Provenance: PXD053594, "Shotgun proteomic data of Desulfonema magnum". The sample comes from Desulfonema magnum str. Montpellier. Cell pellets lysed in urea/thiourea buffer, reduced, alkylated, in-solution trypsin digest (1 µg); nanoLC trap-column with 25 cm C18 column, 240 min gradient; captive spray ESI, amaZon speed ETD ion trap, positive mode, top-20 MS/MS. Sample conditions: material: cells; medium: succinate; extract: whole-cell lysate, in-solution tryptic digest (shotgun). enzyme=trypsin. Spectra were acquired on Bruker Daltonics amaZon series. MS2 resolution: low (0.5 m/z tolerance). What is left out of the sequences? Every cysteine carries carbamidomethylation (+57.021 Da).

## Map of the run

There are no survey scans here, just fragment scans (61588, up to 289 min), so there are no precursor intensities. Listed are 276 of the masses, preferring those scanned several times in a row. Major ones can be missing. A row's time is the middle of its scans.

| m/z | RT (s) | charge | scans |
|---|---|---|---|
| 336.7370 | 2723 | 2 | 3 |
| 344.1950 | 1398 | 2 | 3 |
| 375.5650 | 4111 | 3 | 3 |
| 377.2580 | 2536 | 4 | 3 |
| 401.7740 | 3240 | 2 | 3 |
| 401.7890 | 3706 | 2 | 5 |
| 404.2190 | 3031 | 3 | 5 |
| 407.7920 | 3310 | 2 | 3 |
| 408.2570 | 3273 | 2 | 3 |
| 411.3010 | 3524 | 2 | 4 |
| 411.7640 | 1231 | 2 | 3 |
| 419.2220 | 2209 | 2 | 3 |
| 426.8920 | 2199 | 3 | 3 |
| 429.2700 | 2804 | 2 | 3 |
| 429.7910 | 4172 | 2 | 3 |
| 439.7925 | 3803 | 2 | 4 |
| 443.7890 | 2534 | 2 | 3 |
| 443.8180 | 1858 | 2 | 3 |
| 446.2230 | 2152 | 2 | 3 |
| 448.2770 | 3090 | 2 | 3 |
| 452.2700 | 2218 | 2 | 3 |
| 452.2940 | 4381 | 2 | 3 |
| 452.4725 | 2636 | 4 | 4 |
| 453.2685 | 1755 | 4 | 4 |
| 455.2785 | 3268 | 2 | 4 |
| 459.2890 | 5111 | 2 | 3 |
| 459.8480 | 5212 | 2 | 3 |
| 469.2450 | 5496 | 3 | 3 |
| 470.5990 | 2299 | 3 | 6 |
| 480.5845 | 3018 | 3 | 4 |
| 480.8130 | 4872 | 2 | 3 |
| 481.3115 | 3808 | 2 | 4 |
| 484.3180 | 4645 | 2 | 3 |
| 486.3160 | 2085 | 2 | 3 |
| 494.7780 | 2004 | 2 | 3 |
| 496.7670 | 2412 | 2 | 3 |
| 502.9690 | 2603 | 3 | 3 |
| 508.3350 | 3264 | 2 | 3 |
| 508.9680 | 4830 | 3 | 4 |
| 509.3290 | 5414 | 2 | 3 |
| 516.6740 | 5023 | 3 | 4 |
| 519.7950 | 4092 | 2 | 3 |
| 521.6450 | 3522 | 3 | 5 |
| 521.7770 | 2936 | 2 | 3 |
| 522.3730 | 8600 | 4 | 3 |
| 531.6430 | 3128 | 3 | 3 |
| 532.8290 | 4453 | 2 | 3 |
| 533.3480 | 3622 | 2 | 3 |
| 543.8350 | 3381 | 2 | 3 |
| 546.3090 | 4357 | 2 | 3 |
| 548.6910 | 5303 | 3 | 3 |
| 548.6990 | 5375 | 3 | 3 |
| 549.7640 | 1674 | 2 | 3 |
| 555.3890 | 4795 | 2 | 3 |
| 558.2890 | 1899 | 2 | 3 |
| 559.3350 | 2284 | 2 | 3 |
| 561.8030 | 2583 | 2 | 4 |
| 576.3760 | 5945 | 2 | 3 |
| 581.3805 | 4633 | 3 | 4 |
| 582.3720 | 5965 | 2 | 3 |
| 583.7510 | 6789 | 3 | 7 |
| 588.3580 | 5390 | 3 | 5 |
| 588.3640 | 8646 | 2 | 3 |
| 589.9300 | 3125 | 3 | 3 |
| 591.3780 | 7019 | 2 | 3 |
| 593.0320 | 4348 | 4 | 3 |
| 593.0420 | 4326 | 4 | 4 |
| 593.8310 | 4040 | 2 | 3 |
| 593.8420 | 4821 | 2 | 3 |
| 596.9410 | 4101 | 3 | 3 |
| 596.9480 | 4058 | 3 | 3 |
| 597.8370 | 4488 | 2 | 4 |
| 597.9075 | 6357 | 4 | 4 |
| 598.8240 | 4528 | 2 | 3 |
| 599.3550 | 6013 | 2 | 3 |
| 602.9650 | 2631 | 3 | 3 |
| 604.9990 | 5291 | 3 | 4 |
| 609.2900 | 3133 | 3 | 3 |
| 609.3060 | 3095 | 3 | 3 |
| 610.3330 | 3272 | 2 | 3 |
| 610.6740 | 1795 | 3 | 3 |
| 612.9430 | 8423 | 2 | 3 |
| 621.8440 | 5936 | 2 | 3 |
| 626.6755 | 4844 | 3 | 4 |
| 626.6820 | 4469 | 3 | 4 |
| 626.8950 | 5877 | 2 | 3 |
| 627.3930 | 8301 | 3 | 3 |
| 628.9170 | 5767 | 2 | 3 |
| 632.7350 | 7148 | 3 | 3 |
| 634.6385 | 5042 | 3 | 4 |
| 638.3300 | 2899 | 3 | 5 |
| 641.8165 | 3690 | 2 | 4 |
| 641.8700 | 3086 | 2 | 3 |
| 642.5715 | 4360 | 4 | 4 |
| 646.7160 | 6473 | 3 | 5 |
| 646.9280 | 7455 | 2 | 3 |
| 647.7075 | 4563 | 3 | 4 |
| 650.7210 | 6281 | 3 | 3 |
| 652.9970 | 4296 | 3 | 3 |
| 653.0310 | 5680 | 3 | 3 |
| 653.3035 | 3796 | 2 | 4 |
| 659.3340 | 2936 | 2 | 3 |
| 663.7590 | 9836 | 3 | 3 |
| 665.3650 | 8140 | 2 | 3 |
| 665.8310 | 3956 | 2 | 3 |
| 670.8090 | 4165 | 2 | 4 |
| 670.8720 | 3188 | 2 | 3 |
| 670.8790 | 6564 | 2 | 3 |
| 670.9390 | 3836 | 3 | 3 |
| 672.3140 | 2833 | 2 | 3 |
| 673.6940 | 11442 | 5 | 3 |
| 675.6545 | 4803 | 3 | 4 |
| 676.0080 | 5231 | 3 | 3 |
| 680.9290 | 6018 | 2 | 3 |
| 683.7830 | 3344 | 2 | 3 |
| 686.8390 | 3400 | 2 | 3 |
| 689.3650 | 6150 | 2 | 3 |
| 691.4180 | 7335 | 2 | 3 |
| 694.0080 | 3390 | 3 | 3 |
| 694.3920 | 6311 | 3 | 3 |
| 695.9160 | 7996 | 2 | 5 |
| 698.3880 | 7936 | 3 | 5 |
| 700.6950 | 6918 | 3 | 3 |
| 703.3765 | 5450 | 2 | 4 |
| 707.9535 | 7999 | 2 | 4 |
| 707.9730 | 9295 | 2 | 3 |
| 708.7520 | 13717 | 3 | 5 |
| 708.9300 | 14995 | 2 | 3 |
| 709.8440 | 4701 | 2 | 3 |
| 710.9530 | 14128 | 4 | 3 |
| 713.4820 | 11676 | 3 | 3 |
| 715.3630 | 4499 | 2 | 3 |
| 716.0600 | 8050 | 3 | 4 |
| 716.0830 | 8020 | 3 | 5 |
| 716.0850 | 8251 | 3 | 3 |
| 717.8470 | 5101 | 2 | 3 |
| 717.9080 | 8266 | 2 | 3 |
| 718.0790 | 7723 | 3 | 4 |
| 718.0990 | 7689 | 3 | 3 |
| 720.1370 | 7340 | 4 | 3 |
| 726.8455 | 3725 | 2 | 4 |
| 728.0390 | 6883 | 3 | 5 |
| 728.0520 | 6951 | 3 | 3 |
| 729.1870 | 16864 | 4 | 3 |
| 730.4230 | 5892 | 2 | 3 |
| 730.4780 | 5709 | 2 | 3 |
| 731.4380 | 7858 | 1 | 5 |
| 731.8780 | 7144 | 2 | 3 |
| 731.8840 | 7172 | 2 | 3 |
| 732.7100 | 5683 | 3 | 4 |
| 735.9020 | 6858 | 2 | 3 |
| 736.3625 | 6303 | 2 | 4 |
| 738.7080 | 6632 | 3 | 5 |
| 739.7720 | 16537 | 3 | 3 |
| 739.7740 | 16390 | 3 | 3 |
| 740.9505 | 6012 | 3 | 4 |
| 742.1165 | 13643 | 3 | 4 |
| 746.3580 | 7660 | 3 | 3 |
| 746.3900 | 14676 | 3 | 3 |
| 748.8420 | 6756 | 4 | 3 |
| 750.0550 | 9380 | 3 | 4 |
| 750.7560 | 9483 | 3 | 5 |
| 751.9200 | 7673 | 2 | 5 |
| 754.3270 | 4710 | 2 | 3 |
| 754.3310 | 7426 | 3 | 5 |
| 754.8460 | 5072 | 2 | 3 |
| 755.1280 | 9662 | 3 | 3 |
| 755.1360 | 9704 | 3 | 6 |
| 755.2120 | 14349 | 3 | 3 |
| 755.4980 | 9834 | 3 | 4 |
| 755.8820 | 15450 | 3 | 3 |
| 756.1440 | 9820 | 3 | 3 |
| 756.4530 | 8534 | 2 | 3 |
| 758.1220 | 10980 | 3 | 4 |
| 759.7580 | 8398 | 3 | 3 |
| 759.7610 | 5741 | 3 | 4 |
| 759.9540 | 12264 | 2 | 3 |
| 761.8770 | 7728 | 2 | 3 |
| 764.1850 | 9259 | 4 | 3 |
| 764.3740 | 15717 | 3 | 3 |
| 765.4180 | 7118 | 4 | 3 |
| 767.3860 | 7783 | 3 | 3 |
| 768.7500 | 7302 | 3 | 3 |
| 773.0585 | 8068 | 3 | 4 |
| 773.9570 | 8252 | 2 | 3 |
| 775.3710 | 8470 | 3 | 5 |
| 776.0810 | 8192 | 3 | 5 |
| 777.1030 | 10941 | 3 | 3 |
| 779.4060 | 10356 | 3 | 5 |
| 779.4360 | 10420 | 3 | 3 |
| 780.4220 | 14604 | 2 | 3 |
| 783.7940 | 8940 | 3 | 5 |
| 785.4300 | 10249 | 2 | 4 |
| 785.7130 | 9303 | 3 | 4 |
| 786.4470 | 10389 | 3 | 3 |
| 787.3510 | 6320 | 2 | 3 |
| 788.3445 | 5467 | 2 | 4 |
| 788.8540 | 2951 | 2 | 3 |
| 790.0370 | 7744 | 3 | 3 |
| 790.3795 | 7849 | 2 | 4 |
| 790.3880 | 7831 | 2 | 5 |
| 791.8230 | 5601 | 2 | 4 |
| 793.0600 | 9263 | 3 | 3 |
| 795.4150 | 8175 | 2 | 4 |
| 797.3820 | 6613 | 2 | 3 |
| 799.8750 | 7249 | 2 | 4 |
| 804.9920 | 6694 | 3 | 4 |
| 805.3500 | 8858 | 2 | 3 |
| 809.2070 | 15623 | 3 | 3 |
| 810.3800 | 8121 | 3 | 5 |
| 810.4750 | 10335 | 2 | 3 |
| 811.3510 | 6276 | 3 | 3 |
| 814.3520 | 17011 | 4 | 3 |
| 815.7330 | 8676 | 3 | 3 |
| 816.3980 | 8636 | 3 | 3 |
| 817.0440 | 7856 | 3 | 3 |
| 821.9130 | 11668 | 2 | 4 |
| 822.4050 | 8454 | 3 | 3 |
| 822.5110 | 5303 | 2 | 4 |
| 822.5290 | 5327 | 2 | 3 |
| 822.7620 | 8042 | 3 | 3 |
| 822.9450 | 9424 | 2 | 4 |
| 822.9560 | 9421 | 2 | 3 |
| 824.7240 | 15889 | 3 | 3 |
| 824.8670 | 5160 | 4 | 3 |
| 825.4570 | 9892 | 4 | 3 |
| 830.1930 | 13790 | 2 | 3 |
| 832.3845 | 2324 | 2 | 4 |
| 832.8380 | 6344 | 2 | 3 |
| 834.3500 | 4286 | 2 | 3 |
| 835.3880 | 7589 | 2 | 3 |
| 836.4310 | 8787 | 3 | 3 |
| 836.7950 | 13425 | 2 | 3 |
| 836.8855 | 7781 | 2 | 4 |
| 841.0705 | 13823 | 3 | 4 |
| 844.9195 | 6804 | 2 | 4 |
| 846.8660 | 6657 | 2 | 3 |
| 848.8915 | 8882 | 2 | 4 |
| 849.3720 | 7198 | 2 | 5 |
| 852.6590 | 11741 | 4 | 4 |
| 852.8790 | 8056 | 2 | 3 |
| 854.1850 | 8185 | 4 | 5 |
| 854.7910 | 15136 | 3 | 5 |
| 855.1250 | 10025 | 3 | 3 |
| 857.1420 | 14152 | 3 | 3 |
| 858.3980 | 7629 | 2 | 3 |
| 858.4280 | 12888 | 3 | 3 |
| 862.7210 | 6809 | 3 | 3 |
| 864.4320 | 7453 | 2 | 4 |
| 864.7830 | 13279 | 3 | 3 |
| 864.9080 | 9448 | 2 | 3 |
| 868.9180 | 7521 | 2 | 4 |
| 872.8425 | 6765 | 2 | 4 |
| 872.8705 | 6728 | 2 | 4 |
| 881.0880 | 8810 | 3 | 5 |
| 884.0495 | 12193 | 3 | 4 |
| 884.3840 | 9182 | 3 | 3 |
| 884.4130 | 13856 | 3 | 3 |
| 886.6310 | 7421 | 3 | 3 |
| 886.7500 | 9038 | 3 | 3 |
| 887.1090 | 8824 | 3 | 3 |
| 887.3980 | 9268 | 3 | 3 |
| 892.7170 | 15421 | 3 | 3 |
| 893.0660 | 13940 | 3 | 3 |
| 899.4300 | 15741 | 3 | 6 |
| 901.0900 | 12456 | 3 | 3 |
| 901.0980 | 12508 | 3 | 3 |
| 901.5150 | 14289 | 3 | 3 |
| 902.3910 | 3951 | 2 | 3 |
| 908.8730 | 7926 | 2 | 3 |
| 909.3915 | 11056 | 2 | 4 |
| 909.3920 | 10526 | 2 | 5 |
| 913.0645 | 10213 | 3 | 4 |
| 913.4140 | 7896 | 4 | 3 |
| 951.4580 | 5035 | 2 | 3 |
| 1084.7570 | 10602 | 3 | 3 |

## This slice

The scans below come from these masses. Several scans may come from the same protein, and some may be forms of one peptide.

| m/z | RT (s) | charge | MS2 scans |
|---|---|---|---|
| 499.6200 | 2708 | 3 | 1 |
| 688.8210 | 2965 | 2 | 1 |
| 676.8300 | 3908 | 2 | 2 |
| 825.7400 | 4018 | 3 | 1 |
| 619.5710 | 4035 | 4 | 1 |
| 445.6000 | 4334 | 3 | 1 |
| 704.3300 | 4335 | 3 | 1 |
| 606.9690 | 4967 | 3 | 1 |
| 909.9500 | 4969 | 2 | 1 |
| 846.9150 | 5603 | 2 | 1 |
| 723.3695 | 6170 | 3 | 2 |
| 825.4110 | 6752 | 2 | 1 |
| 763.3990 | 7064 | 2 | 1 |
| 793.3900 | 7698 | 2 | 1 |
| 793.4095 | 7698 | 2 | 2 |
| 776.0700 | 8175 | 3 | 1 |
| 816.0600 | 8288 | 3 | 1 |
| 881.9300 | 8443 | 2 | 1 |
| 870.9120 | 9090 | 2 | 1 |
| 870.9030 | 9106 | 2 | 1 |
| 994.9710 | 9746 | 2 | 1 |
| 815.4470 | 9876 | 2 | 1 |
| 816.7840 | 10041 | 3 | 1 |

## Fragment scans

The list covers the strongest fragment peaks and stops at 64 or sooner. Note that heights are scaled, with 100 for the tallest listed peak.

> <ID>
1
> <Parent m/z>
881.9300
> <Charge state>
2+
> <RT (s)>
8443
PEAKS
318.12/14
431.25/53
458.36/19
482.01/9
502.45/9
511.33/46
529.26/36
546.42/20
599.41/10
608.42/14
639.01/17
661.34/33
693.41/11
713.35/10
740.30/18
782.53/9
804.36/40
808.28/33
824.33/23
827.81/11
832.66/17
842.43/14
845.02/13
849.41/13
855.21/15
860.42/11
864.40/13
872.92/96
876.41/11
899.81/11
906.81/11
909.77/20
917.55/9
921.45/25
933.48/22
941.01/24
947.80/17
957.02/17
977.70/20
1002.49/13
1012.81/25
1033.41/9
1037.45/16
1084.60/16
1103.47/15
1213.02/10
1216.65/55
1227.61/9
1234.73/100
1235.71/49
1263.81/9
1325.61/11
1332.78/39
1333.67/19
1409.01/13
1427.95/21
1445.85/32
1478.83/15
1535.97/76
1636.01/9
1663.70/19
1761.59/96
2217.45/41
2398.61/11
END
Peptide: VGAGPFPSELFDDIGNK
Probability correct: 0.99
Source protein: Adenylosuccinate synthetase (purA, A0A975BJN6)
Peak assignments: 318.12 = y3, 431.25 = y4, 511.33 = b6-H2O, 529.26 = b6, 546.42 = y5, 608.42 = b7-H2O, 661.34 = y6, 713.35 = b8, 740.30 = y13++, 804.36 = y15++, 808.28 = y7, 824.33 = b9-H2O, 832.66 = y16++, 842.43 = b9, 872.92 = prec-H2O++, 921.45 = y8, 1084.60 = b11-H2O, 1234.73 = y11, 1235.71 = y11 isotope, 1332.78 = b13, 1333.67 = b13 isotope, 1427.95 = b14-H2O, 1445.85 = b14, 1478.83 = y13, 1535.97 = y14, 1663.70 = y16

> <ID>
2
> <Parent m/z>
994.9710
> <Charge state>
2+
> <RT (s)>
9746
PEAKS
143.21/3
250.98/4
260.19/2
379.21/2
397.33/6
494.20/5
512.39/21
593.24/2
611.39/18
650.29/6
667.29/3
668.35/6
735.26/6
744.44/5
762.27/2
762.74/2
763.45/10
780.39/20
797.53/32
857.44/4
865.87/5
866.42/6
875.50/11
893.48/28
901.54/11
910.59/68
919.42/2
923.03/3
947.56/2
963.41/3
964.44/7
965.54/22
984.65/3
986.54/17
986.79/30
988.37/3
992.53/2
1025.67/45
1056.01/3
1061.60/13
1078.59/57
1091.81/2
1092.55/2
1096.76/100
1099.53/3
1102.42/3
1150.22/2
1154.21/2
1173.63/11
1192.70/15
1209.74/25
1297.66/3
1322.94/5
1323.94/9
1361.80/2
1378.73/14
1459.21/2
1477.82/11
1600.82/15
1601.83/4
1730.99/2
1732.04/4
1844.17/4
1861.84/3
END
Peptide: GMAEYDLIADIWVDHLK
Probability correct: 0.99
Source protein: Anaerobic cobalt chelatase (dnm_048060, A0A975BN45)
Peak assignments: 397.33 = y3, 512.39 = y4, 611.39 = y5, 650.29 = b6-NH3, 667.29 = b6, 762.27 = b7-H2O, 763.45 = b7-NH3, 780.39 = b7, 797.53 = y6, 875.50 = b8-H2O, 893.48 = b8, 910.59 = y7, 964.44 = b9, 986.79 = prec-NH3++, 1025.67 = y8, 1061.60 = b10-H2O, 1096.76 = y9, 1192.70 = b11 or y10-NH3, 1209.74 = y10, 1322.94 = y11, 1378.73 = b12, 1477.82 = b13, 1600.82 = y13, 1601.83 = y13 isotope

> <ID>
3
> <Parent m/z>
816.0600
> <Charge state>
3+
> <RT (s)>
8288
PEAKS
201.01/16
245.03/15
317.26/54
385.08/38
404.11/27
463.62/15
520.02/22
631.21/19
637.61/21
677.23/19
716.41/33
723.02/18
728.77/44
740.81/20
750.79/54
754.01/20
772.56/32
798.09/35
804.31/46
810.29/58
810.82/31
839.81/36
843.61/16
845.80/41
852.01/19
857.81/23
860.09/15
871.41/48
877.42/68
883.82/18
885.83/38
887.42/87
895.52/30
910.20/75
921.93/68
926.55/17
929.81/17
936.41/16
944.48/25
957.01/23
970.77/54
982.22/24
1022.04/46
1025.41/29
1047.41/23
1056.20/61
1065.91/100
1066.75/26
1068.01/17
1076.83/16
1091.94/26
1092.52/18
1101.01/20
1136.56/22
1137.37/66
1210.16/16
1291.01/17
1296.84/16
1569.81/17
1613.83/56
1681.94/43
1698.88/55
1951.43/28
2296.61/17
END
Peptide: ALEAVTNAAESDGNLLEACISAAR
Probability correct: 0.90
Source protein: methylmalonyl-CoA mutase (sbm, A0A975BQT2)
Peak assignments: 317.26 = y3, 385.08 = b4, 404.11 = y4, 677.23 = y6, 728.77 = b15++, 810.29 = prec-H2O+++, 877.42 = y8, 885.83 = b18++, 970.77 = b10, 982.22 = y19++, 1022.04 = b20++, 1065.91 = b21++, 1091.94 = b22-H2O++, 1101.01 = b22++, 1136.56 = b23++, 1569.81 = b16, 1698.88 = b17

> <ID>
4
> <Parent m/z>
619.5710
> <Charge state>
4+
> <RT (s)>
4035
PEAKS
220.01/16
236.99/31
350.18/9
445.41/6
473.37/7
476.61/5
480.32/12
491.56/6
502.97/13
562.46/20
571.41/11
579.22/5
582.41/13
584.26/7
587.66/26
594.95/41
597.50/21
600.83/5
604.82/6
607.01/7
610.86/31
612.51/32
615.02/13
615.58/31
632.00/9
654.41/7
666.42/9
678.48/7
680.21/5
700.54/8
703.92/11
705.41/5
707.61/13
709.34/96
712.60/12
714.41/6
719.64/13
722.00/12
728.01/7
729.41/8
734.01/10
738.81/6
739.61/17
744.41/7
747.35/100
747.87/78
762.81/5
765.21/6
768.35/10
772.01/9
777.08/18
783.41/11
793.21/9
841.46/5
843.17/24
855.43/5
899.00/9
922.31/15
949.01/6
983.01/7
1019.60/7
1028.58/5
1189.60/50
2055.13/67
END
Peptide: VHIAPCIMDHCHYKEPIINK
Probability correct: 0.99
Source protein: CGGC domain-containing protein (dnm_011430, A0A975GLT2)
Peak assignments: 220.01 = b2-NH3, 236.99 = b2, 350.18 = b3, 480.32 = y11+++, 502.97 = y8++, 562.46 = y13+++, 571.41 = y9++, 584.26 = y5, 587.66 = b10++, 615.02 = prec-H2O++++, 678.48 = b6, 709.34 = y17+++, 719.64 = y11++, 747.35 = y18+++, 768.35 = y12-H2O++, 777.08 = b19+++ or y12++, 841.46 = y7, 843.17 = y13++, 922.31 = b8, 2055.13 = y16

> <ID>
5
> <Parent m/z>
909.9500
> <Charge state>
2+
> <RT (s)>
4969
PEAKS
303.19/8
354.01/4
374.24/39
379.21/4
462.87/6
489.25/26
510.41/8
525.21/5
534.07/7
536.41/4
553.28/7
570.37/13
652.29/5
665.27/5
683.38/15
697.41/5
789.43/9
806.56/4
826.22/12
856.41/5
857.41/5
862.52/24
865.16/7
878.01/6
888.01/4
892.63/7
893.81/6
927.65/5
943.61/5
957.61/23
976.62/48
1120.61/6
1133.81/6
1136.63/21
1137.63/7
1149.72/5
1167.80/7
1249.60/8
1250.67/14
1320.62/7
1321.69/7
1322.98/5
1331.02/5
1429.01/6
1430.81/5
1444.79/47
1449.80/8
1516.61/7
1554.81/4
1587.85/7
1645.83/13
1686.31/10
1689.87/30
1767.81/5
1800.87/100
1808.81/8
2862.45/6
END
Peptide: KLEQAICNPLYDAAGR
Probability correct: 0.99
Source protein: ATP synthase subunit delta (atpH, A0A975BXX5)
Peak assignments: 303.19 = y3, 374.24 = y4, 489.25 = y5, 553.28 = b5-NH3, 570.37 = b5, 652.29 = y6, 683.38 = b6, 789.43 = y14++, 862.52 = y8, 957.61 = b8, 976.62 = y9, 1136.63 = y10, 1137.63 = y10 isotope, 1149.72 = b10-H2O, 1167.80 = b10, 1249.60 = y11, 1320.62 = y12, 1321.69 = y12 isotope, 1430.81 = y13-H2O, 1587.85 = b14

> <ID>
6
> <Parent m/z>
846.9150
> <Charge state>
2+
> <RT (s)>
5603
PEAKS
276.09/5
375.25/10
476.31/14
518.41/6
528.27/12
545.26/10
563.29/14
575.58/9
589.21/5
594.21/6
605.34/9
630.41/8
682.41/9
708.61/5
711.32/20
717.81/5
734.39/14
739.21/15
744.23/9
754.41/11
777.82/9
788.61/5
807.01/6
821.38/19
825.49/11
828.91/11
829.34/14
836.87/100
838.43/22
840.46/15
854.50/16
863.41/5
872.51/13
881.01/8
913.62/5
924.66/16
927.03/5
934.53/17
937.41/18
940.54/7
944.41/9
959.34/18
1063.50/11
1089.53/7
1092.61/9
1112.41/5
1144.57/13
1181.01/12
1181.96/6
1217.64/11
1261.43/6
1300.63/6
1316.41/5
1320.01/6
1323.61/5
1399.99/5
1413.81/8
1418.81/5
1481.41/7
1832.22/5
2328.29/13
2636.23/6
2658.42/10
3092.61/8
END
Peptide: ASLVSATELSEETVEK
Probability correct: 0.99
Source protein: ATP synthase subunit delta (atpH, A0A975BXX5)
Peak assignments: 276.09 = y2, 375.25 = y3, 476.31 = y4, 605.34 = y5, 630.41 = b7, 711.32 = y13++, 734.39 = y6, 821.38 = y7, 854.50 = b9-H2O, 872.51 = b9, 934.53 = y8, 959.34 = b10, 1063.50 = y9, 1217.64 = b12, 1300.63 = b13-H2O

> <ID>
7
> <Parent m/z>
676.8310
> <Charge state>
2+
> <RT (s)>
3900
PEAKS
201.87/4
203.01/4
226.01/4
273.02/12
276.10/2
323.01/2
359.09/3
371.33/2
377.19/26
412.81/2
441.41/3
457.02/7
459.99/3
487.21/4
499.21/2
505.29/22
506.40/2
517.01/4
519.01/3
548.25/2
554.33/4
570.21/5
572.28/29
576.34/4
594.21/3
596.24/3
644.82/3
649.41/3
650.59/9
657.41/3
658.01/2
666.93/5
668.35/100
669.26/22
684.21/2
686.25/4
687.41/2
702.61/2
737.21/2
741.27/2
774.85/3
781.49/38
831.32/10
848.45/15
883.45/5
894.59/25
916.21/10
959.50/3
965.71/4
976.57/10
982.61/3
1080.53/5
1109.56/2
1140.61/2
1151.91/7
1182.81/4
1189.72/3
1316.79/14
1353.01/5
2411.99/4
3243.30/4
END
Peptide: NSADALIYQTEK
Probability correct: 0.99
Source protein: Chaperone protein DnaK (dnaK, A0A975BRW0)
Peak assignments: 201.87 = b2, 273.02 = b3, 276.10 = y2, 359.09 = y3-H2O, 371.33 = b4-NH3, 377.19 = y3, 441.41 = b5-H2O, 487.21 = y4-H2O, 505.29 = y4, 506.40 = y4 isotope, 554.33 = b6-H2O, 572.28 = b6, 576.34 = y10++, 657.41 = a7, 781.49 = y6, 831.32 = b8-NH3, 848.45 = b8, 894.59 = y7, 959.50 = b9-NH3, 965.71 = y8, 976.57 = b9, 1080.53 = y9, 1189.72 = b11-NH3

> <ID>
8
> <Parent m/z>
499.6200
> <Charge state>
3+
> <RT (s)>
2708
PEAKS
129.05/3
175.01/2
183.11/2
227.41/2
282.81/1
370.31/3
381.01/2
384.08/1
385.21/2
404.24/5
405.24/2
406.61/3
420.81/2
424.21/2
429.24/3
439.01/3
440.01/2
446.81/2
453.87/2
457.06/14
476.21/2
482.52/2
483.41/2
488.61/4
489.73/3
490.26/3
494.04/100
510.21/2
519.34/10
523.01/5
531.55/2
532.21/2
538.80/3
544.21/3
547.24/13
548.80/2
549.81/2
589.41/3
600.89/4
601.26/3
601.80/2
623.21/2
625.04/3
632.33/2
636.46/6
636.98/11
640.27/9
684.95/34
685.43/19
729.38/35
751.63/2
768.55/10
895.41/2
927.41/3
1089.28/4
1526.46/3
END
Peptide: KPALVMKPLDTQR
Probability correct: 0.99
Source protein: Pyruvate:ferredoxin oxidoreductase (por1, A0A975BMI6)
Peak assignments: 404.24 = y3, 405.24 = y3 isotope, 429.24 = y7++, 457.06 = y12+++, 494.04 = prec-H2O+++, 519.34 = y4, 544.21 = y9++, 547.24 = b10++, 600.89 = y10++, 632.33 = y5, 636.46 = y11++, 640.27 = b6, 684.95 = y12++, 729.38 = y6, 768.55 = b7

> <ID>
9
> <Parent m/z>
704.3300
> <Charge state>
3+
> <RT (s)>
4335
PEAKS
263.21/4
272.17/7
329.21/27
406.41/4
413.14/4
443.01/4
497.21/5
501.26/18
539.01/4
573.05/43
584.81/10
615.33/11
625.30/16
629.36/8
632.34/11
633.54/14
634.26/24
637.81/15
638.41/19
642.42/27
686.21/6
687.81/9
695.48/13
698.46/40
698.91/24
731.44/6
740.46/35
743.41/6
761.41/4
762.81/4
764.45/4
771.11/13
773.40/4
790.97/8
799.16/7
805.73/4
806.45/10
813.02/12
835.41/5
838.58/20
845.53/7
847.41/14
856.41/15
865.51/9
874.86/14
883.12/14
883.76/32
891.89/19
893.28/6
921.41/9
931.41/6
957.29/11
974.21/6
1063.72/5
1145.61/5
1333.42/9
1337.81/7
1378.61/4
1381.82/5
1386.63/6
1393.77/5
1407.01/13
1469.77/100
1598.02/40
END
Peptide: LTNNAGAPVADNQNVMTAGPR
Probability correct: 0.99
Source protein: Catalase (katA, A0A975BKI2)
Peak assignments: 272.17 = y2, 329.21 = y3 or b3, 497.21 = b5-NH3, 501.26 = y5, 615.33 = y6-NH3, 632.34 = y6, 634.26 = b13++, 642.42 = b7, 698.46 = prec-H2O+++, 731.44 = y7, 740.46 = b15++, 771.11 = y15++, 838.58 = b9, 845.53 = y8, 847.41 = b17-H2O++, 856.41 = b17++, 883.12 = b18-H2O++ or y18-H2O++, 891.89 = y18++ or b18++, 1469.77 = y14, 1598.02 = y16

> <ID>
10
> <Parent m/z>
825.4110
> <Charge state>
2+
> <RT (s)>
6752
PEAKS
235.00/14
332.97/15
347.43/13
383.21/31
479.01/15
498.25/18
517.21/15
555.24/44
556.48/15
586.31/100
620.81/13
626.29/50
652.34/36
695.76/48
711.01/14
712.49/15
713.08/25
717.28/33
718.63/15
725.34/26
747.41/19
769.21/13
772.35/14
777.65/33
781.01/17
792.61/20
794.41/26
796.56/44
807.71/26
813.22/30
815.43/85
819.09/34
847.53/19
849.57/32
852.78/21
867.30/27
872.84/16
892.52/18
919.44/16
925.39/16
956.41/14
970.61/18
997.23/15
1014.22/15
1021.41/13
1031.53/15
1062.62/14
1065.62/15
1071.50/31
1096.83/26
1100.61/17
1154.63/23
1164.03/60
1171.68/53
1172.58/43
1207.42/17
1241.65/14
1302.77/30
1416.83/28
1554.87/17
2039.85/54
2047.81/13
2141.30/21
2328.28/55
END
Peptide: AYLMPFMAVAGDHAR
Probability correct: 0.99
Source protein: Anaerobic cobalt chelatase (dnm_048060, A0A975BN45)
Peak assignments: 235.00 = b2, 383.21 = y3, 498.25 = y4, 555.24 = y5, 586.31 = y11++, 626.29 = y6, 725.34 = y7, 781.01 = y14-H2O++, 796.56 = y8, 925.39 = b8, 1154.63 = y11-NH3, 1171.68 = y11, 1172.58 = y11 isotope, 1302.77 = y12

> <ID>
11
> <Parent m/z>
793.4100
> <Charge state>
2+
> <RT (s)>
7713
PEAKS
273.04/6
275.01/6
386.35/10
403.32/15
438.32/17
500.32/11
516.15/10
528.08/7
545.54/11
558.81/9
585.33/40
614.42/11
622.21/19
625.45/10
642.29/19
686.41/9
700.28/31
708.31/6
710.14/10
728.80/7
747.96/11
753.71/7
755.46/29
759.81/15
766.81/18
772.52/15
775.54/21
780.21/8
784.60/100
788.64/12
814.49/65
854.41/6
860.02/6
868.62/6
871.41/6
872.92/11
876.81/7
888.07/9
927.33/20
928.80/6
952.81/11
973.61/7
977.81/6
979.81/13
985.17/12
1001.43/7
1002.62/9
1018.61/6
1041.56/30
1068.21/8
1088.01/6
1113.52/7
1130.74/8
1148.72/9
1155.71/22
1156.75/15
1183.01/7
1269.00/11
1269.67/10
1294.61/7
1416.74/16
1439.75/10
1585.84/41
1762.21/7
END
Peptide: IGFLNNINDFYQK
Probability correct: 0.99
Source protein: ATP synthase subunit delta (atpH, A0A975BXX5)
Peak assignments: 403.32 = a4, 438.32 = y3, 545.54 = b5, 585.33 = y4, 700.28 = y5, 708.31 = y11++, 755.46 = b7-NH3, 772.52 = b7, 784.60 = prec-H2O++, 814.49 = y6, 868.62 = b8-H2O, 973.61 = a9, 1001.43 = b9, 1041.56 = y8, 1148.72 = b10, 1155.71 = y9, 1156.75 = y9 isotope, 1294.61 = b11-NH3, 1439.75 = b12

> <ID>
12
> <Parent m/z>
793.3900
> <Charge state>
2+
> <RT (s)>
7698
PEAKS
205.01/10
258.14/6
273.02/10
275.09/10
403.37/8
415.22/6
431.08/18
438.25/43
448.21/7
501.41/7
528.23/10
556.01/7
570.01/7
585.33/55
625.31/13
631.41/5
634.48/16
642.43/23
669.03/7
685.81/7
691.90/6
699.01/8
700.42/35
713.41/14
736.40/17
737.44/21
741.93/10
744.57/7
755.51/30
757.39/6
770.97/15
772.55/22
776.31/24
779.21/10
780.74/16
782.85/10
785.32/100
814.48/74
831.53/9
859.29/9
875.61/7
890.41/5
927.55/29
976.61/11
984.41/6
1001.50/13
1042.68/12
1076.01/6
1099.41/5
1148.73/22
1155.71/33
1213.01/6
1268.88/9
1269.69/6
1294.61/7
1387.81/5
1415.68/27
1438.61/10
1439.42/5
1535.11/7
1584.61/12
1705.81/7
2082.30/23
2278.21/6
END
The same precursor as scan 11 and at about the same time. Recurring here: scan 11's b7, b9, b10, y3, y4, y5, y6 and y9.
Peptide: IGFLNNINDFYQK
Probability correct: 0.99
Source protein: ATP synthase subunit delta (atpH, A0A975BXX5)
Peak assignments: 258.14 = y2-NH3, 275.09 = y2, 403.37 = a4, 431.08 = b4, 438.25 = y3, 528.23 = b5-NH3, 585.33 = y4, 631.41 = a6, 642.43 = b6-NH3, 700.42 = y5, 744.57 = a7, 755.51 = b7-NH3, 772.55 = b7, 785.32 = prec-NH3++, 814.48 = y6, 927.55 = y7, 984.41 = b9-NH3, 1001.50 = b9, 1148.73 = b10, 1155.71 = y9, 1268.88 = y10, 1269.69 = y10 isotope, 1294.61 = b11-NH3, 1415.68 = y11

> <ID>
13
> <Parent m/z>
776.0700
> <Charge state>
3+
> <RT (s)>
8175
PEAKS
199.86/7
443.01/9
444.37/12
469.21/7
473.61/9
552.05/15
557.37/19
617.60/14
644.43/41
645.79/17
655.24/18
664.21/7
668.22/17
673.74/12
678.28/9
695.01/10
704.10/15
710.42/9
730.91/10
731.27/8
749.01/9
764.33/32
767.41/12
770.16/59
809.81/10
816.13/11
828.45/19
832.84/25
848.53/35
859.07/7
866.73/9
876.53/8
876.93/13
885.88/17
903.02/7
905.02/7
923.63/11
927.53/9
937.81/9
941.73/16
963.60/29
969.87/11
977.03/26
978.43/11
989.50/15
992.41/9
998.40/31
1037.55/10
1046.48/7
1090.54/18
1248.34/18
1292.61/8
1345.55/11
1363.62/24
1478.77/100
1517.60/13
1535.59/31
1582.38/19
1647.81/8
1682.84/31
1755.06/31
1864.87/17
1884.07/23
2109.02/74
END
Peptide: ADGQAETYREELDGFSILIAK
Probability correct: 0.99
Source protein: ATP synthase subunit delta (atpH, A0A975BXX5)
Peak assignments: 444.37 = y4, 557.37 = y5, 644.43 = y6, 655.24 = b7-H2O, 668.22 = y12++, 695.01 = y18+++, 730.91 = b13-H2O++, 770.16 = prec-H2O+++, 832.84 = b15-H2O++, 848.53 = y8, 876.53 = b16-H2O++, 885.88 = b16++, 963.60 = y9, 978.43 = y17++, 989.50 = b18-H2O++, 992.41 = b9, 998.40 = b18++, 1090.54 = b20++, 1345.55 = b12-H2O, 1363.62 = b12, 1478.77 = b13, 1517.60 = b14-H2O, 1535.59 = b14, 1682.84 = b15, 1755.06 = y15, 1864.87 = b17-H2O, 1884.07 = y16, 2109.02 = b19

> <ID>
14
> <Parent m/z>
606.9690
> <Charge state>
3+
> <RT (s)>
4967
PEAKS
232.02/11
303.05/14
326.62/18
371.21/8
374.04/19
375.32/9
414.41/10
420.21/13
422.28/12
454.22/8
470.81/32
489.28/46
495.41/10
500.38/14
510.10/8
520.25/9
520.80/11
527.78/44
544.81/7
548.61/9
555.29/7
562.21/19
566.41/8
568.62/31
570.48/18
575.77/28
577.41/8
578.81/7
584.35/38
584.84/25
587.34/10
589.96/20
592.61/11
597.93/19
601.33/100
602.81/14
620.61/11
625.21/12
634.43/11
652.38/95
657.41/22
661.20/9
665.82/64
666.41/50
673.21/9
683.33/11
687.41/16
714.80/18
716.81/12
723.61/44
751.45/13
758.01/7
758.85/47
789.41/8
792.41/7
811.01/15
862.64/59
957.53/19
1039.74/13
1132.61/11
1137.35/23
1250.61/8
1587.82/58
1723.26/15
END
Same neutral mass as scan 5, at another charge and at about the same time. Shared peaks include that scan's b5, b6, b8, b14, y5, y6, y8 and y14++.
Peptide: KLEQAICNPLYDAAGR
Probability correct: 0.99
Source protein: ATP synthase subunit delta (atpH, A0A975BXX5)
Peak assignments: 326.62 = y6++, 371.21 = b3, 422.28 = b7++, 489.28 = y5, 527.78 = b9++, 568.62 = y10++, 570.48 = b5, 584.35 = b10++, 601.33 = prec-H2O+++, 625.21 = y11++, 634.43 = y6-H2O, 652.38 = y6, 661.20 = y12++, 665.82 = b11++, 683.33 = b6, 723.61 = b12++, 758.85 = b13++, 789.41 = y14++, 862.64 = y8, 957.53 = b8, 1587.82 = b14

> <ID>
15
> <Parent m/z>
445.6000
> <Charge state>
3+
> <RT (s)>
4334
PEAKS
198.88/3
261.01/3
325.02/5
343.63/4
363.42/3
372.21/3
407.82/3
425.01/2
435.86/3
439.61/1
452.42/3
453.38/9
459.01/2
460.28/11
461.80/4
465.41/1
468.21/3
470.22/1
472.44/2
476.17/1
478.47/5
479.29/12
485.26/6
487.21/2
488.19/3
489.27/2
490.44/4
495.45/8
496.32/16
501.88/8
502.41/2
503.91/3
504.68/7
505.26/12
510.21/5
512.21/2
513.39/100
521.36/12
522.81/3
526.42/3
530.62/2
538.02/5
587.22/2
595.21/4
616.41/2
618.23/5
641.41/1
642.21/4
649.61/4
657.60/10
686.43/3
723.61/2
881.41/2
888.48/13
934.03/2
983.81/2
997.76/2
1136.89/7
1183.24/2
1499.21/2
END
Peptide: VVKPYVGAGFGIK
Probability correct: 0.99
Source protein: 4-hydroxybenzoyl-CoA reductase, alpha subunit (hcrA, A0A975BW57)
Peak assignments: 363.42 = b7-H2O++, 505.26 = y10++, 510.21 = b10++, 521.36 = y5, 595.21 = b12++, 649.61 = y7, 686.43 = b6, 1136.89 = y11

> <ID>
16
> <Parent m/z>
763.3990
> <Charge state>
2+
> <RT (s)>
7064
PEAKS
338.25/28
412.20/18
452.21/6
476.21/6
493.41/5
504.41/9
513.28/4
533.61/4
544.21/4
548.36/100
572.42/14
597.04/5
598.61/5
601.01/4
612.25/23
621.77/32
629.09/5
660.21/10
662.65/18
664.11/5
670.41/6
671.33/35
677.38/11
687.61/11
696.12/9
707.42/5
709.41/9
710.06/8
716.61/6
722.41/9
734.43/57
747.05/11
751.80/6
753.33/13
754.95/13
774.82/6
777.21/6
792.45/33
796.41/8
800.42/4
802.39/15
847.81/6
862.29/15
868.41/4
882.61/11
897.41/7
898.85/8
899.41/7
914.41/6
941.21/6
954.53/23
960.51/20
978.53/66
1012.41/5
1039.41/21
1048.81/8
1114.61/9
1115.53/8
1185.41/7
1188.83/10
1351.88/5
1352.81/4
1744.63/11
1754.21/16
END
Peptide: LAVQCGYWPLYR
Probability correct: 0.99
Source protein: Pyruvate:ferredoxin oxidoreductase (por1, A0A975BMI6)
Peak assignments: 338.25 = y2, 412.20 = b4, 544.21 = a5, 548.36 = y4, 572.42 = b5, 612.25 = b6-NH3, 621.77 = y9++, 671.33 = y10++, 734.43 = y5, 792.45 = b7, 897.41 = y6, 954.53 = y7, 960.51 = b8-H2O, 978.53 = b8, 1114.61 = y8, 1351.88 = b11, 1352.81 = b11 isotope

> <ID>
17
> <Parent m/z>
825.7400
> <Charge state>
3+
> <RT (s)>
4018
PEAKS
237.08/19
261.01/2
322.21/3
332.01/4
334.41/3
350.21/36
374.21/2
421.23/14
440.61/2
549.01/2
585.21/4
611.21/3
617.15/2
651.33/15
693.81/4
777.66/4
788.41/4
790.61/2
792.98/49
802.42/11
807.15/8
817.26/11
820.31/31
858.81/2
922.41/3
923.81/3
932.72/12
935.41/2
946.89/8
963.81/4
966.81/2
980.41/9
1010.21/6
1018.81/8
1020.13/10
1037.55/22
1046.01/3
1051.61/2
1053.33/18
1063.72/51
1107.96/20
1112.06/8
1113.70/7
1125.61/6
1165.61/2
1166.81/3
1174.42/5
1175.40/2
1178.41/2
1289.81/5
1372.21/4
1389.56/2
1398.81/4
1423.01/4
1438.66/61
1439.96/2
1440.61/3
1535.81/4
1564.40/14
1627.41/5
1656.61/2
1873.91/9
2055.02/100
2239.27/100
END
Same neutral mass as scan 4, at another charge and at about the same time. The peaks in common include scan 4's b2, b3, b8 and y16.
Peptide: VHIAPCIMDHCHYKEPIINK
Probability correct: 0.90
Source protein: CGGC domain-containing protein (dnm_011430, A0A975GLT2)
Peak assignments: 237.08 = b2, 261.01 = y2, 322.21 = a3, 350.21 = b3, 374.21 = y3, 421.23 = b4, 651.33 = y10++, 777.66 = y12++, 792.98 = y19+++, 922.41 = b8, 946.89 = b15++, 1037.55 = b9, 1051.61 = b17++, 1063.72 = y17++, 1107.96 = b18++, 1174.42 = b10, 1175.40 = b10 isotope, 1438.66 = y11, 1535.81 = y12-H2O, 1873.91 = b15-H2O, 2055.02 = y16, 2239.27 = y18

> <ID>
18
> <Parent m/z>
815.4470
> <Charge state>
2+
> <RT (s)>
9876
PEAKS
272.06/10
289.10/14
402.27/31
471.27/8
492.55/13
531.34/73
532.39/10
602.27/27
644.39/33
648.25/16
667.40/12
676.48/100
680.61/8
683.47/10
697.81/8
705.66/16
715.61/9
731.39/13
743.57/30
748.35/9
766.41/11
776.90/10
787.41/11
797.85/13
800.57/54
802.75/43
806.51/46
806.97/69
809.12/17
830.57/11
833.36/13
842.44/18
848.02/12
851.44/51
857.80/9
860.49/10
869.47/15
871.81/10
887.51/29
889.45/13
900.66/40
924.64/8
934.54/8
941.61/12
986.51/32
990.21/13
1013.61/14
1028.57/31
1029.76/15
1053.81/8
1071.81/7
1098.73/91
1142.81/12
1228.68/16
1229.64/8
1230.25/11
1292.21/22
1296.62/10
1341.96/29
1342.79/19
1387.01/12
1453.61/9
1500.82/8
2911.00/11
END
Peptide: DYPLIEVGVLELNR
Probability correct: 0.99
Source protein: Catalase (katA, A0A975BKI2)
Peak assignments: 289.10 = y2, 402.27 = y3, 471.27 = b4-H2O, 531.34 = y4, 532.39 = y4 isotope, 602.27 = b5, 644.39 = y5, 667.40 = y12-H2O++, 676.48 = y12++, 731.39 = b6, 743.57 = y6, 800.57 = y7, 806.51 = prec-H2O++, 830.57 = b7, 869.47 = b8-H2O, 887.51 = b8, 986.51 = b9, 1028.57 = y9, 1029.76 = y9 isotope, 1071.81 = a10, 1228.68 = b11, 1229.64 = b11 isotope

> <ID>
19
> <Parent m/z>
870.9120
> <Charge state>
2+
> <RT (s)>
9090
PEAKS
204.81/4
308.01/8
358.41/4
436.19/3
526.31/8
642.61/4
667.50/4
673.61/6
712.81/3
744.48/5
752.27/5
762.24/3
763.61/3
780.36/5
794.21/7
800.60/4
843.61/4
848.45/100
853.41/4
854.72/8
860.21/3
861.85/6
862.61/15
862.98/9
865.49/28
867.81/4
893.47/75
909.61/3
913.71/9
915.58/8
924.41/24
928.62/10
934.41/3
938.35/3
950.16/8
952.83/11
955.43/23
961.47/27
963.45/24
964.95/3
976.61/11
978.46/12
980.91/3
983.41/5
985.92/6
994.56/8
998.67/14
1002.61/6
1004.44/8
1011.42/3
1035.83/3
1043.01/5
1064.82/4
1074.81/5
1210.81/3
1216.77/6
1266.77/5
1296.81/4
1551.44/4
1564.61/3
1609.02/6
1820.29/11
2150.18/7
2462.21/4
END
Peptide: GMEYWIIPPQSPHW
Probability correct: 0.90
Source protein: Outer membrane efflux protein domain-containing protein (dnm_097570, A0A975BXS8)
Peak assignments: 526.31 = y4, 667.50 = b5, 752.27 = a6, 762.24 = b6-H2O, 780.36 = b6, 848.45 = y7, 861.85 = prec-H2O++, 865.49 = a7, 893.47 = b7, 961.47 = y8, 1074.81 = y9

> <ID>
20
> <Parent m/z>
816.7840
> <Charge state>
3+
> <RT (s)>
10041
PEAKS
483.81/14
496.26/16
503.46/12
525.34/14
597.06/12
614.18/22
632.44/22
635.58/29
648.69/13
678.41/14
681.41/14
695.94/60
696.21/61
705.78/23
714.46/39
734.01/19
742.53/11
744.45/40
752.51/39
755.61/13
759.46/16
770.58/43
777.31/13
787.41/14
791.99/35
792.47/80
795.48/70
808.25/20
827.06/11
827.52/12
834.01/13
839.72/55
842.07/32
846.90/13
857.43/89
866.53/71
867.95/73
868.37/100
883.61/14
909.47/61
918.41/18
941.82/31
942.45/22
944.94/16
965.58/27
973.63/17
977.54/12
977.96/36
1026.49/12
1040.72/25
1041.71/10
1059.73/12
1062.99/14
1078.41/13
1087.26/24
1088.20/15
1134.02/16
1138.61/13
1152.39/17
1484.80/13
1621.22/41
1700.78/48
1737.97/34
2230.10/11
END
Peptide: GILLVAFGSSIPEAQVAYENIEK
Probability correct: 0.99
Source protein: Anaerobic cobalt chelatase (dnm_048060, A0A975BN45)
Peak assignments: 496.26 = b5, 503.46 = y4, 632.44 = y5, 678.41 = b14++, 696.21 = y12++, 714.46 = b7, 742.53 = b15++, 752.51 = y13++, 777.31 = y6-H2O, 791.99 = b16++, 795.48 = y6, 827.52 = b17++, 839.72 = y15++, 866.53 = y7, 868.37 = y16++, 909.47 = b18++, 941.82 = y17++, 965.58 = y8, 973.63 = b19++, 1026.49 = y19++, 1040.72 = b11-H2O, 1041.71 = b11-H2O isotope, 1078.41 = b21-H2O++, 1087.26 = b21++

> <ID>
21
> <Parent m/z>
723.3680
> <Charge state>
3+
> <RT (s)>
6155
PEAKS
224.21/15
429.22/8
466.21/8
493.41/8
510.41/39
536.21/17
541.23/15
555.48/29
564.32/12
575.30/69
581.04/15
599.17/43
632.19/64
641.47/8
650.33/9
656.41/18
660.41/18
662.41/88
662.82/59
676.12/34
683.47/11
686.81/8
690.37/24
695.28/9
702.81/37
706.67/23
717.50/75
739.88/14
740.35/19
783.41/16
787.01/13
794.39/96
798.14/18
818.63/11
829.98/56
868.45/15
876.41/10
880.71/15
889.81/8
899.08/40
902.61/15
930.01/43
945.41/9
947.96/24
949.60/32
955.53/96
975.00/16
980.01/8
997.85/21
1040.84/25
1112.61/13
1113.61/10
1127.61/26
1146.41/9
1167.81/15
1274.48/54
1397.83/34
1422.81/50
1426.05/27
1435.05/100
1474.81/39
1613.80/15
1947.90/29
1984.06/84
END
Peptide: AISTHALSIFGDHQDVMAVR
Probability correct: 0.99
Source protein: Pyruvate:ferredoxin oxidoreductase (por1, A0A975BMI6)
Peak assignments: 510.41 = b5, 555.48 = y10-H2O++, 564.32 = y10++, 575.30 = y5, 662.41 = y18+++, 676.12 = b13++, 690.37 = y6, 717.50 = prec-H2O+++, 740.35 = b14++, 794.39 = y14++, 818.63 = y7, 829.98 = y15++, 947.96 = b18++, 955.53 = y8, 997.85 = b19++, 1127.61 = y10, 1474.81 = y13, 1984.06 = y18

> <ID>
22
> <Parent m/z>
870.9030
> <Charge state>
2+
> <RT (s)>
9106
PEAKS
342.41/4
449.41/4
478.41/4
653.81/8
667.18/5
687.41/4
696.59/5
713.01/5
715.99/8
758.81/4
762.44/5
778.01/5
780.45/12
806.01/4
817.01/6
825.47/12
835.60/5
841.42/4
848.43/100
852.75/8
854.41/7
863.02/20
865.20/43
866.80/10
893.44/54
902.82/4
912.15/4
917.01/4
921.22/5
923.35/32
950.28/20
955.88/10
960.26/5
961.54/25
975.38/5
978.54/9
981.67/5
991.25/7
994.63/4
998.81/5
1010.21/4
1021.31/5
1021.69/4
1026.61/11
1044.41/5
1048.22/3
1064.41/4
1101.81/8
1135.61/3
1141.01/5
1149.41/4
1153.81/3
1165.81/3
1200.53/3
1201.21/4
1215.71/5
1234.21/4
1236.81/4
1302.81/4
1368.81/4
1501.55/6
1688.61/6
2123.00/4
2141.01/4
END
Same precursor as scan 19 and at about the same time. Recurring here: scan 19's b5, b6, b7, y7 and y8.
Peptide: GMEYWIIPPQSPHW
Probability correct: 0.98
Source protein: Outer membrane efflux protein domain-containing protein (dnm_097570, A0A975BXS8)
Peak assignments: 667.18 = b5, 762.44 = b6-H2O, 780.45 = b6, 848.43 = y7, 893.44 = b7, 961.54 = y8, 1215.71 = b10

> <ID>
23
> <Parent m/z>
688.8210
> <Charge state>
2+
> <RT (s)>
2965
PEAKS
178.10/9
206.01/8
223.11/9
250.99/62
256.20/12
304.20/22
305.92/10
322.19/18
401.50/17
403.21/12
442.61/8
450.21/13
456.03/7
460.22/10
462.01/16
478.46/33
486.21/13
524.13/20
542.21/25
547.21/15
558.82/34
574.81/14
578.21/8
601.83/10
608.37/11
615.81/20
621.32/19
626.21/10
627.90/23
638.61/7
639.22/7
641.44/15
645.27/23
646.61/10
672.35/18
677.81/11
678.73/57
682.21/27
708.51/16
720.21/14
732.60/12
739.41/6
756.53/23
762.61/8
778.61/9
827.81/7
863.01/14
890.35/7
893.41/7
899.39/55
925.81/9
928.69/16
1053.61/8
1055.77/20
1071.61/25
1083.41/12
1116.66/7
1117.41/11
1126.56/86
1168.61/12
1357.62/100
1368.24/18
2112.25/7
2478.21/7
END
Peptide: HLAGVYDGEEMR
Probability correct: 0.99
Source protein: receptor protein-tyrosine kinase (dnm_051250, A0A975BP15)
Peak assignments: 223.11 = a2, 250.99 = b2, 304.20 = b3-H2O, 322.19 = b3, 450.21 = y7++ or a5, 460.22 = b5-H2O, 478.46 = b5, 547.21 = y4-NH3, 601.83 = b11++, 621.32 = y5, 641.44 = b6, 739.41 = b7-NH3, 756.53 = b7, 899.39 = y7, 1053.61 = b10-H2O, 1055.77 = y9, 1071.61 = b10, 1126.56 = y10

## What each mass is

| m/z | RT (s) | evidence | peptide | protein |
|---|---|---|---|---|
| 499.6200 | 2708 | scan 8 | KPALVMKPLDTQR | por1 |
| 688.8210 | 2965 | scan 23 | HLAGVYDGEEMR | receptor protein-tyrosine kinase (A0A975BP15) |
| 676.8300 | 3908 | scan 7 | NSADALIYQTEK | dnaK |
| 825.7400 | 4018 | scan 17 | VHIAPCIMDHCHYKEPIINK | CGGC domain-containing protein (A0A975GLT2) |
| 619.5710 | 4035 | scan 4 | VHIAPCIMDHCHYKEPIINK | CGGC domain-containing protein (A0A975GLT2) |
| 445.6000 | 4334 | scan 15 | VVKPYVGAGFGIK | hcrA |
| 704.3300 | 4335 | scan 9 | LTNNAGAPVADNQNVMTAGPR | katA |
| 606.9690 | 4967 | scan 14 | KLEQAICNPLYDAAGR | atpH |
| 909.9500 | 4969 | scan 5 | KLEQAICNPLYDAAGR | atpH |
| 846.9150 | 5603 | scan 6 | ASLVSATELSEETVEK | atpH |
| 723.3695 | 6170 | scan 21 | AISTHALSIFGDHQDVMAVR | por1 |
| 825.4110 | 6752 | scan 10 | AYLMPFMAVAGDHAR | Anaerobic cobalt chelatase (A0A975BN45) |
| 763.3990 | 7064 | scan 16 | LAVQCGYWPLYR | por1 |
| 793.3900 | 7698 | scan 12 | IGFLNNINDFYQK | atpH |
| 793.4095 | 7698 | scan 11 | IGFLNNINDFYQK | atpH |
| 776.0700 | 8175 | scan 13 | ADGQAETYREELDGFSILIAK | atpH |
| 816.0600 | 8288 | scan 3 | ALEAVTNAAESDGNLLEACISAAR | sbm |
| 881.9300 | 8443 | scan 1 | VGAGPFPSELFDDIGNK | purA |
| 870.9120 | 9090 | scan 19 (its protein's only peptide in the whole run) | GMEYWIIPPQSPHW | Outer membrane efflux protein domain-containing protein (A0A975BXS8) (rests on one peptide) |
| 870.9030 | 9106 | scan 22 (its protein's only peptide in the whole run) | GMEYWIIPPQSPHW | Outer membrane efflux protein domain-containing protein (A0A975BXS8) (rests on one peptide) |
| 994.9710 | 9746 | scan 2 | GMAEYDLIADIWVDHLK | Anaerobic cobalt chelatase (A0A975BN45) |
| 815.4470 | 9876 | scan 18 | DYPLIEVGVLELNR | katA |
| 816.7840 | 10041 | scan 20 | GILLVAFGSSIPEAQVAYENIEK | Anaerobic cobalt chelatase (A0A975BN45) |

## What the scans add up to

- Scans 2, 10 and 20: 3 peptides of Anaerobic cobalt chelatase (dnm_048060, A0A975BN45). These scans cover residues 36-58, 229-243 and 271-287 of its 293 residues.
- Scans 5, 6, 11, 12, 13 and 14: 4 peptides of ATP synthase subunit delta (atpH, A0A975BXX5). These scans cover residues 20-40, 43-58, 88-100 and 111-126 of its 181 residues.
- Scans 8, 16 and 21: 3 peptides of Pyruvate:ferredoxin oxidoreductase (por1, A0A975BMI6). These scans cover residues 115-134, 758-770 and 1088-1099 of its 1217 residues.
- Scans 9 and 18: 2 peptides of Catalase (katA, A0A975BKI2). These scans cover residues 7-27 and 287-300 of its 487 residues.